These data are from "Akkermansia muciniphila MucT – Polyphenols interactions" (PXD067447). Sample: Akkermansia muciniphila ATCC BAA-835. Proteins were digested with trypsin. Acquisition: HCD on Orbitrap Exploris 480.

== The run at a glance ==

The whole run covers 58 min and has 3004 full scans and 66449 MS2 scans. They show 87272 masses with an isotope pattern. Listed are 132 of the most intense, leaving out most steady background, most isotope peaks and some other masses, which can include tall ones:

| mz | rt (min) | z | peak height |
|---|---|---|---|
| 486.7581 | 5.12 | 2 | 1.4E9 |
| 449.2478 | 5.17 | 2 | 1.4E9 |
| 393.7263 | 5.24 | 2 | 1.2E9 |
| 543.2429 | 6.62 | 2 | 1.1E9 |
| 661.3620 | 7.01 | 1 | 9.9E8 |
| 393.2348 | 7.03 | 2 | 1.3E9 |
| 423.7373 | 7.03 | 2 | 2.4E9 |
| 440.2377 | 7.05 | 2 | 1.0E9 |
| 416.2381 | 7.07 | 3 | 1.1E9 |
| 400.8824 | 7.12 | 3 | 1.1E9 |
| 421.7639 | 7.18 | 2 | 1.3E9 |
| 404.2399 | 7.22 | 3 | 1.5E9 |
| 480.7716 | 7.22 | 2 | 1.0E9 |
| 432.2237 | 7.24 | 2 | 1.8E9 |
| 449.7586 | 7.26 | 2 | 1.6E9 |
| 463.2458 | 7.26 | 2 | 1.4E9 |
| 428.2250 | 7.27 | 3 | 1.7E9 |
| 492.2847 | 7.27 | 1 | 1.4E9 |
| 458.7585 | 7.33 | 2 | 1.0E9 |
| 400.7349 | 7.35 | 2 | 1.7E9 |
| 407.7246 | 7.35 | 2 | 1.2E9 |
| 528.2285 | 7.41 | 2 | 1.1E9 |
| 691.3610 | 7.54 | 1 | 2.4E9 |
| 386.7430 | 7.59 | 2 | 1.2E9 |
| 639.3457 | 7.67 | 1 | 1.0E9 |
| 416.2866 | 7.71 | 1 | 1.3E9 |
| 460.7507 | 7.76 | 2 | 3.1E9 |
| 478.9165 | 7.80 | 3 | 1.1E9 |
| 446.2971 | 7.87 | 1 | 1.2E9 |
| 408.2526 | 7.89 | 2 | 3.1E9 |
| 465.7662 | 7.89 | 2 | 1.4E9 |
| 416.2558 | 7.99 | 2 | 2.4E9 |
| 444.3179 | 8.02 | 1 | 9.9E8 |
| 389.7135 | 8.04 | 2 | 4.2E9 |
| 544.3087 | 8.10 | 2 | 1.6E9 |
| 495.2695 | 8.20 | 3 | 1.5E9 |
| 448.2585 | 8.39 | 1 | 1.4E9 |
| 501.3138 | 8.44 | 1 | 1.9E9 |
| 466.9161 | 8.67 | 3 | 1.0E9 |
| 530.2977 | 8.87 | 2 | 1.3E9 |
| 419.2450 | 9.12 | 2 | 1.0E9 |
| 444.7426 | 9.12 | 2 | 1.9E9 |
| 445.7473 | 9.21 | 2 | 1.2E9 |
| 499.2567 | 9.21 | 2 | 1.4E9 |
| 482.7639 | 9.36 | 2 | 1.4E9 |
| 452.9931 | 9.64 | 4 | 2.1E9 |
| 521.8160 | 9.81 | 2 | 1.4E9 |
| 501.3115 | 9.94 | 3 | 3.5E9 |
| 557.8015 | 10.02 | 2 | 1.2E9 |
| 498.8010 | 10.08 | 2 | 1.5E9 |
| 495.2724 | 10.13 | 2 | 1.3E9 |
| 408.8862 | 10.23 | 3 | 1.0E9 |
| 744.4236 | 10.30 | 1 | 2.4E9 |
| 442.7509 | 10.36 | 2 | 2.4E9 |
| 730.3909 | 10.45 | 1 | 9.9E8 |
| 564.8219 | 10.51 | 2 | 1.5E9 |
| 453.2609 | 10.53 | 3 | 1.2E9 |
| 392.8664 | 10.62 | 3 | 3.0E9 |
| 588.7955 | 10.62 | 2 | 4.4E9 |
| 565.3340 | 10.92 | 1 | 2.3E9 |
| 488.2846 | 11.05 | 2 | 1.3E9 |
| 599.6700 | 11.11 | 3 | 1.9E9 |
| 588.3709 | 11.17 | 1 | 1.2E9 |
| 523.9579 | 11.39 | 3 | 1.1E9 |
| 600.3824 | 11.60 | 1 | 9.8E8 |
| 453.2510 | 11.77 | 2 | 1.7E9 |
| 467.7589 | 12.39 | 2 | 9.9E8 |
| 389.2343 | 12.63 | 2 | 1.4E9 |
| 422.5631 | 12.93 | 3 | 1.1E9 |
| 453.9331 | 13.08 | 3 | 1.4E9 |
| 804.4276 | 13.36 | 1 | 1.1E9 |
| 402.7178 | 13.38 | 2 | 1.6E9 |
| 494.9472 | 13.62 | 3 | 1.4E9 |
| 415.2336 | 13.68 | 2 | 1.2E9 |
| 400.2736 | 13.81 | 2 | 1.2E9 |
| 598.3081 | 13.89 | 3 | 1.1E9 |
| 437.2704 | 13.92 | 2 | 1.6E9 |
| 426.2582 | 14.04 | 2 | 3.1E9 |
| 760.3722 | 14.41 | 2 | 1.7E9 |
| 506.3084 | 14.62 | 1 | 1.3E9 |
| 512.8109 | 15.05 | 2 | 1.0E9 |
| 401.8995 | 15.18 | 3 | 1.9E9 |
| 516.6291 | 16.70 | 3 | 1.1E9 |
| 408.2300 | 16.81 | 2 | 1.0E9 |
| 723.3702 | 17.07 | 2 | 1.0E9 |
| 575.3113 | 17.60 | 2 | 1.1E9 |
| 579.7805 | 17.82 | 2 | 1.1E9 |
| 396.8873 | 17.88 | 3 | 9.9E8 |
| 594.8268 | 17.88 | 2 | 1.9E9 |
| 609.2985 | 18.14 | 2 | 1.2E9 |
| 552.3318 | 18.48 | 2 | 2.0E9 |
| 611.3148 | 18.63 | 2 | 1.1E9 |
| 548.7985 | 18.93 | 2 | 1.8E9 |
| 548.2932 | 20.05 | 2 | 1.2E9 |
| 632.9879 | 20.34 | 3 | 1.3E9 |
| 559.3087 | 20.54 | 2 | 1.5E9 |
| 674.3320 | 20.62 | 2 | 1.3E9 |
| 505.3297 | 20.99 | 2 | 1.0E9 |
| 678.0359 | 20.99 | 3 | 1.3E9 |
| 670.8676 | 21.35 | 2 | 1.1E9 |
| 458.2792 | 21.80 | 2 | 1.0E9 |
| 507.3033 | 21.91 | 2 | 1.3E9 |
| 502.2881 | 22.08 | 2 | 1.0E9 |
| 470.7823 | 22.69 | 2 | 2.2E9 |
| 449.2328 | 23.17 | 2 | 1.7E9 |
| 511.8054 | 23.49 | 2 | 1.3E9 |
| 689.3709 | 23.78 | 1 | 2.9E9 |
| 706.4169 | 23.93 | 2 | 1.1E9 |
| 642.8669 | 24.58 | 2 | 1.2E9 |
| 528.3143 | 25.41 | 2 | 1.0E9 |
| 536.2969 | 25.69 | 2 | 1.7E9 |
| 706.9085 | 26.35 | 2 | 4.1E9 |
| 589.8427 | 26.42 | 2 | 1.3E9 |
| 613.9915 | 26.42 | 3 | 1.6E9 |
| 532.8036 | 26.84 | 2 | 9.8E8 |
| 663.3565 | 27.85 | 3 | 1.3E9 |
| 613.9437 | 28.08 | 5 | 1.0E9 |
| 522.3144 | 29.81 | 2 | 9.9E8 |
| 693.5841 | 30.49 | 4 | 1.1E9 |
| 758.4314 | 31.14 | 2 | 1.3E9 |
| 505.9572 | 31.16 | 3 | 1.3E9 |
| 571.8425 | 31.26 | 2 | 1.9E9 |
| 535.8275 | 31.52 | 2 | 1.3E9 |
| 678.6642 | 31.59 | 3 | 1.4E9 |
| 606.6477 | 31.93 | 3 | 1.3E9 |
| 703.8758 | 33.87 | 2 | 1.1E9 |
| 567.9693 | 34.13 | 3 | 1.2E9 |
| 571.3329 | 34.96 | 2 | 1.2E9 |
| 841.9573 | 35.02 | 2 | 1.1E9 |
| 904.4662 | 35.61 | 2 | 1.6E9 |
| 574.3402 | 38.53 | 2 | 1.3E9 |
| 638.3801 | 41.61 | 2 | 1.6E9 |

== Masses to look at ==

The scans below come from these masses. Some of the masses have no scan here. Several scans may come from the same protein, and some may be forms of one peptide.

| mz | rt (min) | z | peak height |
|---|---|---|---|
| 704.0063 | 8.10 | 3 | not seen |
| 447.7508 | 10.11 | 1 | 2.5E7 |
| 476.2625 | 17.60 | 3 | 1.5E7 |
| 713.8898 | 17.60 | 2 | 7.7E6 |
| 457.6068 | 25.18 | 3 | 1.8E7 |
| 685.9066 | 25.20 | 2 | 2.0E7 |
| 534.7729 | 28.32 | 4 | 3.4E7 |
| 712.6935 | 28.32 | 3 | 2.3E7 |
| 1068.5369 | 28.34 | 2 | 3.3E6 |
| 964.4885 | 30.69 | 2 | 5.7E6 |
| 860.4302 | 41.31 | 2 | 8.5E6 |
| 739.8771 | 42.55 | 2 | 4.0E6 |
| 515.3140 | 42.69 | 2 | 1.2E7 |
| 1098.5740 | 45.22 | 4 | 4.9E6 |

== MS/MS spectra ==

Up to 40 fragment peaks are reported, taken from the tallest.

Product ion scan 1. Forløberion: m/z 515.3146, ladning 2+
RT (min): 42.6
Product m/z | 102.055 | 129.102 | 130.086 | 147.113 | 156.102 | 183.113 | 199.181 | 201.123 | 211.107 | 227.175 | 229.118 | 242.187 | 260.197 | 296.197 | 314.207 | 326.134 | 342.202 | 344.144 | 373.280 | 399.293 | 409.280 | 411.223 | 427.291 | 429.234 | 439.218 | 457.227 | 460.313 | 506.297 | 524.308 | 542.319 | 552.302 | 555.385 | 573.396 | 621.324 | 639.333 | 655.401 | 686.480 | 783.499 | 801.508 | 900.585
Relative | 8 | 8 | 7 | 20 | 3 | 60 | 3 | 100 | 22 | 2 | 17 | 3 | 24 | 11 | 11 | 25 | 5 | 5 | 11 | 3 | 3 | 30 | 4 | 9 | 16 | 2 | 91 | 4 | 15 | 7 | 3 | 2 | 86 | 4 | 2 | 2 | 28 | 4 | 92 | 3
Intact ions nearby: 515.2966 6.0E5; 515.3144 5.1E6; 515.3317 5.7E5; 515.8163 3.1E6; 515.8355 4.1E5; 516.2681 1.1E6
Ions assigned: a1 = 102.055; y1-H2O = 129.102; y1-NH3 = 130.086; y1 = 147.113; LI-CO internal = 199.181; a2 = 201.123; b2-H2O = 211.107; LI internal = 227.175; b2 = 229.118; y2-H2O = 242.187; y2 = 260.197; LIS-H2O internal = 296.197; LIS internal = 314.207; b3-H2O = 326.134; DLI internal = 342.202; b3 = 344.144; y3 = 373.280; LISL internal = 427.291; a4 = 429.234; b4-H2O = 439.218; b4 = 457.227; y4 = 460.313; b5-H2O = 552.302; y5-H2O = 555.385; y5 = 573.396; b6-H2O = 639.333; y6 = 686.480; y7-H2O = 783.499; y7 = 801.508
Likeliest peptide: EVDLISLLK - confident

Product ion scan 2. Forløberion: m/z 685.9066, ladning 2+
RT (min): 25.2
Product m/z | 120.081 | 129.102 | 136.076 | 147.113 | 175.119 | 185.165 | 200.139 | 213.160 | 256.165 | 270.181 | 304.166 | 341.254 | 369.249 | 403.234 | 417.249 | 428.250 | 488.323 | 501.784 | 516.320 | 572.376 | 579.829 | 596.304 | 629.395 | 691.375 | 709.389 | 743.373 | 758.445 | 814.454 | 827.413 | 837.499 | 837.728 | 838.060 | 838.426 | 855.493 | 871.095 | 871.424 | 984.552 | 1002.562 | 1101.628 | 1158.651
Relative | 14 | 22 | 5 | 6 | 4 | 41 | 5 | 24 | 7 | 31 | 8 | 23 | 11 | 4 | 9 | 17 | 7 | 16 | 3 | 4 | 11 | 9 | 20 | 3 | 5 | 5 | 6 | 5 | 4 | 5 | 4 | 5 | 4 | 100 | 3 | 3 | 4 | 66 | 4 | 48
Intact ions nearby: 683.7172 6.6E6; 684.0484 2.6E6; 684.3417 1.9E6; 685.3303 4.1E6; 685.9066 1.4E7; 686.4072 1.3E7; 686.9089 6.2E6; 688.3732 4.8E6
Ions assigned: F immonium = 120.081; y1-H2O = 129.102; y1 = 147.113; a2 = 185.165; b2 = 213.160; VGV internal = 256.165; b3 = 270.181; GVF internal = 304.166; a4 = 341.254; b4 = 369.249; VGVF internal = 403.234; y8²⁺ = 428.250; a5 = 488.323; y9²⁺ = 501.784; b5 = 516.320; y5 = 572.376; y11²⁺ = 579.829; PEGPSK internal = 596.304; y6 = 629.395; y7 = 758.445; y8 = 855.493; y9-H2O = 984.552; y9 = 1002.562; y10 = 1101.628; y11 = 1158.651
Likeliest peptide: LVGVFPEGPSKLK - confident

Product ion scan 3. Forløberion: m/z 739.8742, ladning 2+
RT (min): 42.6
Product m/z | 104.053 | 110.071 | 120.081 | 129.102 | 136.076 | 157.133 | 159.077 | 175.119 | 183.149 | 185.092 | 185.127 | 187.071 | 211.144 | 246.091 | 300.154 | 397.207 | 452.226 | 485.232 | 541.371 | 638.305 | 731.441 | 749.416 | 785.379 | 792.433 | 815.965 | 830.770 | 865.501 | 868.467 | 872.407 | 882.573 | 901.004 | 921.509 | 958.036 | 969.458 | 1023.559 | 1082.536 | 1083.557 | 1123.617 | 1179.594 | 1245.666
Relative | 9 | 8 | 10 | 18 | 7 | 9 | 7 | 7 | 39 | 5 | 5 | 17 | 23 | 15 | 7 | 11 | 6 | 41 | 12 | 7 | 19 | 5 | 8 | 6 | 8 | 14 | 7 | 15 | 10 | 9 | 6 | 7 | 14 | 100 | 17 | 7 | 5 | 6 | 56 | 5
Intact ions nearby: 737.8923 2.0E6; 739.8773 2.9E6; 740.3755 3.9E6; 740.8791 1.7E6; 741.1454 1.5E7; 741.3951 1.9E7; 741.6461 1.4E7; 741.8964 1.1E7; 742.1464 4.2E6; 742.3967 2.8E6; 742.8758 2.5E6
Ions assigned: F immonium = 120.081; Y immonium = 136.076; a2 = 159.077; y1 = 175.119; IP-CO internal = 183.149; PS internal = 185.092; b2 = 187.071; IP internal = 211.144; b3 = 300.154; b4 = 397.207; y4 = 452.226; y8²⁺ = 485.232; y5 = 638.305; y6 = 785.379; y7 = 872.407; y8 = 969.458; y9 = 1082.536; y10 = 1179.594
Likeliest peptide: GEIPLPSFWGGYR - confident

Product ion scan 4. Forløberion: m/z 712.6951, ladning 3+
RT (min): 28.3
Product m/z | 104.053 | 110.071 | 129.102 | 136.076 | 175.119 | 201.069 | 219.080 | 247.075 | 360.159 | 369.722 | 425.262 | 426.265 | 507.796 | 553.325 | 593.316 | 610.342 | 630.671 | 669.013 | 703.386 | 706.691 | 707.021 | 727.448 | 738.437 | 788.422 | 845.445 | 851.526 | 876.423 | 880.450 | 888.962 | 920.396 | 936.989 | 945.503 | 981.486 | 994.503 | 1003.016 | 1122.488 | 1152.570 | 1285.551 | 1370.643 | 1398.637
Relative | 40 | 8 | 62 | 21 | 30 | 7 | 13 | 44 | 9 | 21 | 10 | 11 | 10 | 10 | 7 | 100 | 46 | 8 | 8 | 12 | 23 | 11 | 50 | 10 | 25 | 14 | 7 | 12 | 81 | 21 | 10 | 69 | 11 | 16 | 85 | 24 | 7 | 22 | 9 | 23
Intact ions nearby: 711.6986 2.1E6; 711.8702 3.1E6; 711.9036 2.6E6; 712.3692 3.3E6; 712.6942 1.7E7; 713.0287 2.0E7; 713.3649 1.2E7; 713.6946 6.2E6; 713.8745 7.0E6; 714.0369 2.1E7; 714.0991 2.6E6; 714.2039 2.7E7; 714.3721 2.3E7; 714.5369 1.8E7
Ions assigned: M immonium = 104.053; H immonium = 110.071; Y immonium = 136.076; y1 = 175.119; a2 = 219.080; b2 = 247.075; b3 = 360.159; y6²⁺ = 369.722; y3 = 425.262; y7²⁺ = 426.265; y8²⁺ = 507.796; y4 = 553.325; y5-NH3 = 593.316; y5 = 610.342; y15³⁺ = 630.671; y16³⁺ = 669.013; p-H2O³⁺ = 706.691; p-NH3³⁺ = 707.021; y6 = 738.437; y12²⁺ = 788.422; y13²⁺ = 845.445; y7 = 851.526; y14-NH3²⁺ = 880.450; y14²⁺ = 888.962; y15-NH3²⁺ = 936.989; y15²⁺ = 945.503; b16²⁺ = 981.486; y16-NH3²⁺ = 994.503; y16²⁺ = 1003.016; b9 = 1122.488; b10 = 1285.551; a11 = 1370.643; b11 = 1398.637
Likeliest peptide: MDLSNFREEYLKGQLHR - confident

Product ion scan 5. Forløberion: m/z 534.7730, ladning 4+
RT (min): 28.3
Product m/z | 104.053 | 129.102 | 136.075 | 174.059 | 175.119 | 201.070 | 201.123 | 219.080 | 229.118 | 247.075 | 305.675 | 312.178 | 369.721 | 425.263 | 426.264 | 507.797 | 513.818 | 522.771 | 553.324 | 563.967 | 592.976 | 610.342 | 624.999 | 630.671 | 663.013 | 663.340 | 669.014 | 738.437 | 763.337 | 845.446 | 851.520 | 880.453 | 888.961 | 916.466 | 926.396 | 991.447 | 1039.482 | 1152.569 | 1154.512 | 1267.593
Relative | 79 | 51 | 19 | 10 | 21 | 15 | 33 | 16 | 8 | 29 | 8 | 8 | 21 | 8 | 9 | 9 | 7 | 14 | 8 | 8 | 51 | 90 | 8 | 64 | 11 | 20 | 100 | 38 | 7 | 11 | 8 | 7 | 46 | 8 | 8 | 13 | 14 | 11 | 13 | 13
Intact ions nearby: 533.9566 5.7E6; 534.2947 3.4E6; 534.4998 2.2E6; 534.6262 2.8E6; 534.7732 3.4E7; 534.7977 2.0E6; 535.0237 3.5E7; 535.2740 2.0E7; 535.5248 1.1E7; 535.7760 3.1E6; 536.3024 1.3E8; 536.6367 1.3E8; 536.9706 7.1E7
The same neutral mass as scan 4, in a different charge state and at about the same time. Shared peaks include that scan's y6²⁺, y7, y7²⁺, y8²⁺, y13²⁺, y14²⁺, y15³⁺ and y16³⁺.
Ions assigned: M immonium = 104.053; Y immonium = 136.075; y1 = 175.119; LS internal = 201.123; a2 = 219.080; DL internal = 229.118; b2 = 247.075; y5²⁺ = 305.675; y2 = 312.178; y6²⁺ = 369.721; y3 = 425.263; y7²⁺ = 426.264; y8²⁺ = 507.797; y4 = 553.324; y13³⁺ = 563.967; y14³⁺ = 592.976; y5 = 610.342; y15³⁺ = 630.671; y16³⁺ = 669.014; y6 = 738.437; y13²⁺ = 845.446; y7 = 851.520; y14-NH3²⁺ = 880.453; y14²⁺ = 888.961
Likeliest peptide: MDLSNFREEYLKGQLHR - confident

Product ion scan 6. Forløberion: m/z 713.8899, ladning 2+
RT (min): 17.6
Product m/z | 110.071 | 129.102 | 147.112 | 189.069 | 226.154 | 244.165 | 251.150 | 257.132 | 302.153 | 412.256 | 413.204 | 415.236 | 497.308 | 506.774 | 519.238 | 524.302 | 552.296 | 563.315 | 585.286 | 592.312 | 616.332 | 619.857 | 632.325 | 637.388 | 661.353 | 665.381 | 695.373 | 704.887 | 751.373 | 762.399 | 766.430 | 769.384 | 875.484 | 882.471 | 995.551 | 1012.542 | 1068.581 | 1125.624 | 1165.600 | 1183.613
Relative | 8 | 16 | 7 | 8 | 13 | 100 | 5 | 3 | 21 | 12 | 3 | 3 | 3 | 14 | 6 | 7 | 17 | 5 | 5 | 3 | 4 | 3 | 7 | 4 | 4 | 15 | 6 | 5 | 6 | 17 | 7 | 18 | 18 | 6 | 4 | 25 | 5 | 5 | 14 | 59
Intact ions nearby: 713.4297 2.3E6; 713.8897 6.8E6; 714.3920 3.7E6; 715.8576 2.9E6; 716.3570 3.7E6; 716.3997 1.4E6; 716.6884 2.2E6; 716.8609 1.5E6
Ions assigned: H immonium = 110.071; y1-H2O = 129.102; y1 = 147.112; b2 = 189.069; y2-H2O = 226.154; y2 = 244.165; IH internal = 251.150; b3 = 302.153; b4 = 415.236; y9²⁺ = 506.774; a5 = 524.302; b5 = 552.296; y10²⁺ = 563.315; b11²⁺ = 592.312; y11²⁺ = 619.857; b12-NH3²⁺ = 632.325; a6 = 637.388; y6 = 661.353; b6 = 665.381; p-H2O²⁺ = 704.887; y7 = 762.399; b7 = 766.430; y8 = 875.484; y9 = 1012.542; b10 = 1068.581; y10 = 1125.624; b11-H2O = 1165.600; b11 = 1183.613
Likeliest peptide: GMLIHLTSSKDPK - confident

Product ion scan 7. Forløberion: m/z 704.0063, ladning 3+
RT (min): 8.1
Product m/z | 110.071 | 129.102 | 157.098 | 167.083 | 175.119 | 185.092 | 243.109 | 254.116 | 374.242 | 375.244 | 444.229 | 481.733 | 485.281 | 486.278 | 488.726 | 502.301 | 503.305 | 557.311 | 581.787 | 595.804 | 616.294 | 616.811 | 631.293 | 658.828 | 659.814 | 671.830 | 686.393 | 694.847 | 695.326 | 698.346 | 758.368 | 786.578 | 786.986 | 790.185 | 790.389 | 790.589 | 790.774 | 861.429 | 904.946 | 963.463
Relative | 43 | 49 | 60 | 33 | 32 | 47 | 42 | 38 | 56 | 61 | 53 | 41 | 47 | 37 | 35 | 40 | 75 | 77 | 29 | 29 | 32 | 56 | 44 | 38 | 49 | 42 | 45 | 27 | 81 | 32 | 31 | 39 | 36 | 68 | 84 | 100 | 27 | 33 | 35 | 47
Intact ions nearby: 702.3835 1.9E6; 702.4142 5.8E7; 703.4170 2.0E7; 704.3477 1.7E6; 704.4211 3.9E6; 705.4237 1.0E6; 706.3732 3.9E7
Ions assigned: none
Likeliest peptide: unidentified

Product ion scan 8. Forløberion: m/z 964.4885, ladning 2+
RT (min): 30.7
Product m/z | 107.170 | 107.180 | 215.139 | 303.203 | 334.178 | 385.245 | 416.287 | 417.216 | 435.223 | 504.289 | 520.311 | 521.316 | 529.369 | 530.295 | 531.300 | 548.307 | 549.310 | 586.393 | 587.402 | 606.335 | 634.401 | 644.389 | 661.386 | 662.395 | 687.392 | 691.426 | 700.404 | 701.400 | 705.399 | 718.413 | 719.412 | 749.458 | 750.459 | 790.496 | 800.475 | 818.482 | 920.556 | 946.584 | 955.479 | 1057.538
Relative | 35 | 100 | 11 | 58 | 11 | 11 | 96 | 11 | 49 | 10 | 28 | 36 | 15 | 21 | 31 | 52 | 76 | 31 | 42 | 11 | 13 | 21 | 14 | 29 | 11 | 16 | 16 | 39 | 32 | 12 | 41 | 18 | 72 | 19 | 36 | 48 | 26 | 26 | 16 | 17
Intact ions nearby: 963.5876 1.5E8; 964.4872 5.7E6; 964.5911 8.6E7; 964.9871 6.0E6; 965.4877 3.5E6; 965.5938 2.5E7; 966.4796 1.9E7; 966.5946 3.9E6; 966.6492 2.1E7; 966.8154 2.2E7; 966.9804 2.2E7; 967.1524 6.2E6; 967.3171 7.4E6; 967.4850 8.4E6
Ions assigned: y7-H2O = 687.392; y7 = 705.399; p-H2O²⁺ = 955.479; y10 = 1057.538
Likeliest peptide: ESQLGAWVSHQSSVISGR - tentative

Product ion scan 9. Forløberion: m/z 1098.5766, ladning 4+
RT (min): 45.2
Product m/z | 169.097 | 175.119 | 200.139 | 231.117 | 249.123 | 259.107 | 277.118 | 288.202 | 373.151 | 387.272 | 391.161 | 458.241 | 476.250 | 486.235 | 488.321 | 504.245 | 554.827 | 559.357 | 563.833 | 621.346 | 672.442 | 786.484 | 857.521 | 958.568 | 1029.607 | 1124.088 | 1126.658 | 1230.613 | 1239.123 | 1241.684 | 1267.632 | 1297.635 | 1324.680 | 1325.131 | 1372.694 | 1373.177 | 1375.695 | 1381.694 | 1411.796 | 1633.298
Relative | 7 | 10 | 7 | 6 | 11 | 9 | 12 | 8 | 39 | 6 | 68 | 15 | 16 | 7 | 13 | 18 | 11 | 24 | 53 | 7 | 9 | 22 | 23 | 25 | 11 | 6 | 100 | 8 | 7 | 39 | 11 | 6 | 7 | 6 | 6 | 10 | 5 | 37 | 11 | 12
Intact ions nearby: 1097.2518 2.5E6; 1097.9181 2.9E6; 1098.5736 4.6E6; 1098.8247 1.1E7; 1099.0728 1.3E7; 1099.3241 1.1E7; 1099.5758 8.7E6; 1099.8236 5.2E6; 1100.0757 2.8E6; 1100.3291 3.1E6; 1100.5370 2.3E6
Ions assigned: none
Likeliest peptide: no confident match

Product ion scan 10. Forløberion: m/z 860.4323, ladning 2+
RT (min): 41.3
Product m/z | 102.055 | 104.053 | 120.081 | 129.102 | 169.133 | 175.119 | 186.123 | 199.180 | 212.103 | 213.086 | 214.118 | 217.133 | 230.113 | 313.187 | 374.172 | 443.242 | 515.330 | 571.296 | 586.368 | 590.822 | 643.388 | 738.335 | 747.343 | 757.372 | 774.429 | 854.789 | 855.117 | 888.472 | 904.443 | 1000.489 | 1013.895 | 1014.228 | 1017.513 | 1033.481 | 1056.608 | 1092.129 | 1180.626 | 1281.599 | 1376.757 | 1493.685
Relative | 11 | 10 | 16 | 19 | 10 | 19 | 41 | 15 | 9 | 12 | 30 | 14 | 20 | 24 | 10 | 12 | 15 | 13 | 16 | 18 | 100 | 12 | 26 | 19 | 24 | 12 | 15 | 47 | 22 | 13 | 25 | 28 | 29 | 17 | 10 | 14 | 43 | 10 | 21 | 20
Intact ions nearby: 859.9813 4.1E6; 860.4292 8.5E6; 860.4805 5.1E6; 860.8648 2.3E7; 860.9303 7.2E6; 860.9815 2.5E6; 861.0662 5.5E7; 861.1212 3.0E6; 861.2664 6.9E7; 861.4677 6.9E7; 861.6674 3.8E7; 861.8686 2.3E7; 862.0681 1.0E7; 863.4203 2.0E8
Ions assigned: E immonium = 102.055; F immonium = 120.081; y1 = 175.119; a2 = 199.180; GGP internal = 212.103; y5 = 443.242; y6 = 571.296; y13-H2O²⁺ = 738.335; y13²⁺ = 747.343; y7 = 757.372; y8 = 904.443; y9 = 1033.481; y11 = 1281.599; y13 = 1493.685
Likeliest peptide: IIPDTFEFWQGGPGR - confident

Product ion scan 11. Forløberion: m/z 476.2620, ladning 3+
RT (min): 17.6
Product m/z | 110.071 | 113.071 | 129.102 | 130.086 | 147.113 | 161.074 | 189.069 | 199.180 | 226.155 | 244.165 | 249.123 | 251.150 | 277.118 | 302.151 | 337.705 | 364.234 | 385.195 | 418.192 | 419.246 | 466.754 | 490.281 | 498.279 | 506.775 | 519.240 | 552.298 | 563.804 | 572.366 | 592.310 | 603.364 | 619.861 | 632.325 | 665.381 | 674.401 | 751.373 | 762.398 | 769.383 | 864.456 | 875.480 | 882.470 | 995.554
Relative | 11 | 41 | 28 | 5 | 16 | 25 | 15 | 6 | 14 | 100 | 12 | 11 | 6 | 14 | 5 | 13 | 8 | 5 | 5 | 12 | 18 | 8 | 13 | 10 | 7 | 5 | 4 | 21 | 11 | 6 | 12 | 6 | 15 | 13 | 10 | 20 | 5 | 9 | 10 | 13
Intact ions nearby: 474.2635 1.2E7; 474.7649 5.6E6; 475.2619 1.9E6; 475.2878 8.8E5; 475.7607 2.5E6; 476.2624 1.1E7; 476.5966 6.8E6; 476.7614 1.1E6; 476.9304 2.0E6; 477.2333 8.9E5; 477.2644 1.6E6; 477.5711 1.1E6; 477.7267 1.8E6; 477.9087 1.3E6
The same neutral mass as scan 6, in a different charge state and at about the same time. Recurring here: that scan's b6, b11²⁺, y1, y2, y7, y8, y9²⁺ and y11²⁺.
Ions assigned: H immonium = 110.071; y1-H2O = 129.102; y1-NH3 = 130.086; y1 = 147.113; a2 = 161.074; b2 = 189.069; y2-H2O = 226.155; y2 = 244.165; IH internal = 251.150; b3 = 302.151; LIH internal = 364.234; SSKD internal = 418.192; y9²⁺ = 506.775; b5 = 552.298; b11²⁺ = 592.310; y11²⁺ = 619.861; b12-NH3²⁺ = 632.325; b6 = 665.381; y7 = 762.398; y8 = 875.480
Likeliest peptide: GMLIHLTSSKDPK - confident

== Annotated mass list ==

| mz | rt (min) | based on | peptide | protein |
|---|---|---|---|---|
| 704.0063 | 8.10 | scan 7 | unknown | - |
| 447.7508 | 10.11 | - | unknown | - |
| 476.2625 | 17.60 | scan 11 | GMLIHLTSSKDPK | HNH Cas9-type domain-containing protein (B2UP49) |
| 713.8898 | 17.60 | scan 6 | GMLIHLTSSKDPK | HNH Cas9-type domain-containing protein (B2UP49) |
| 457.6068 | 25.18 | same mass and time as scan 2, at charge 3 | LVGVFPEGPSKLK | HNH Cas9-type domain-containing protein (B2UP49) |
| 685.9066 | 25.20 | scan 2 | LVGVFPEGPSKLK | HNH Cas9-type domain-containing protein (B2UP49) |
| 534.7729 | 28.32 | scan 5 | MDLSNFREEYLKGQLHR | Pyridoxamine 5'-phosphate oxidase (B2URK2) |
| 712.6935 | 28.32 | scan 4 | MDLSNFREEYLKGQLHR | Pyridoxamine 5'-phosphate oxidase (B2URK2) |
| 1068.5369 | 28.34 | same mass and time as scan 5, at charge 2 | MDLSNFREEYLKGQLHR | Pyridoxamine 5'-phosphate oxidase (B2URK2) |
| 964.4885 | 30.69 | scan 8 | ESQLGAWVSHQSSVISGR (uncertain) | Pyridoxamine 5'-phosphate oxidase (B2URK2), if the peptide is right |
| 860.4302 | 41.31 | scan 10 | IIPDTFEFWQGGPGR | Pyridoxamine 5'-phosphate oxidase (B2URK2) |
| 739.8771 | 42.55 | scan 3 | GEIPLPSFWGGYR | Pyridoxamine 5'-phosphate oxidase (B2URK2) |
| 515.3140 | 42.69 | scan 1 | EVDLISLLK | HNH Cas9-type domain-containing protein (B2UP49) |
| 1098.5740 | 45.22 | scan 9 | unknown | - |

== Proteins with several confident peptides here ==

- Scans 1, 2, 6 and 11: 3 peptides of HNH Cas9-type domain-containing protein (Amuc_2010, B2UP49). These scans cover residues 963-975, 1025-1037 and 1077-1085 of its 1101 residues.
- Scans 3, 4, 5 and 10: 3 peptides of Pyridoxamine 5'-phosphate oxidase (Amuc_1262, B2URK2). These scans cover residues 1-17 and 163-190 of its 212 residues. Scan 8 may belong here too.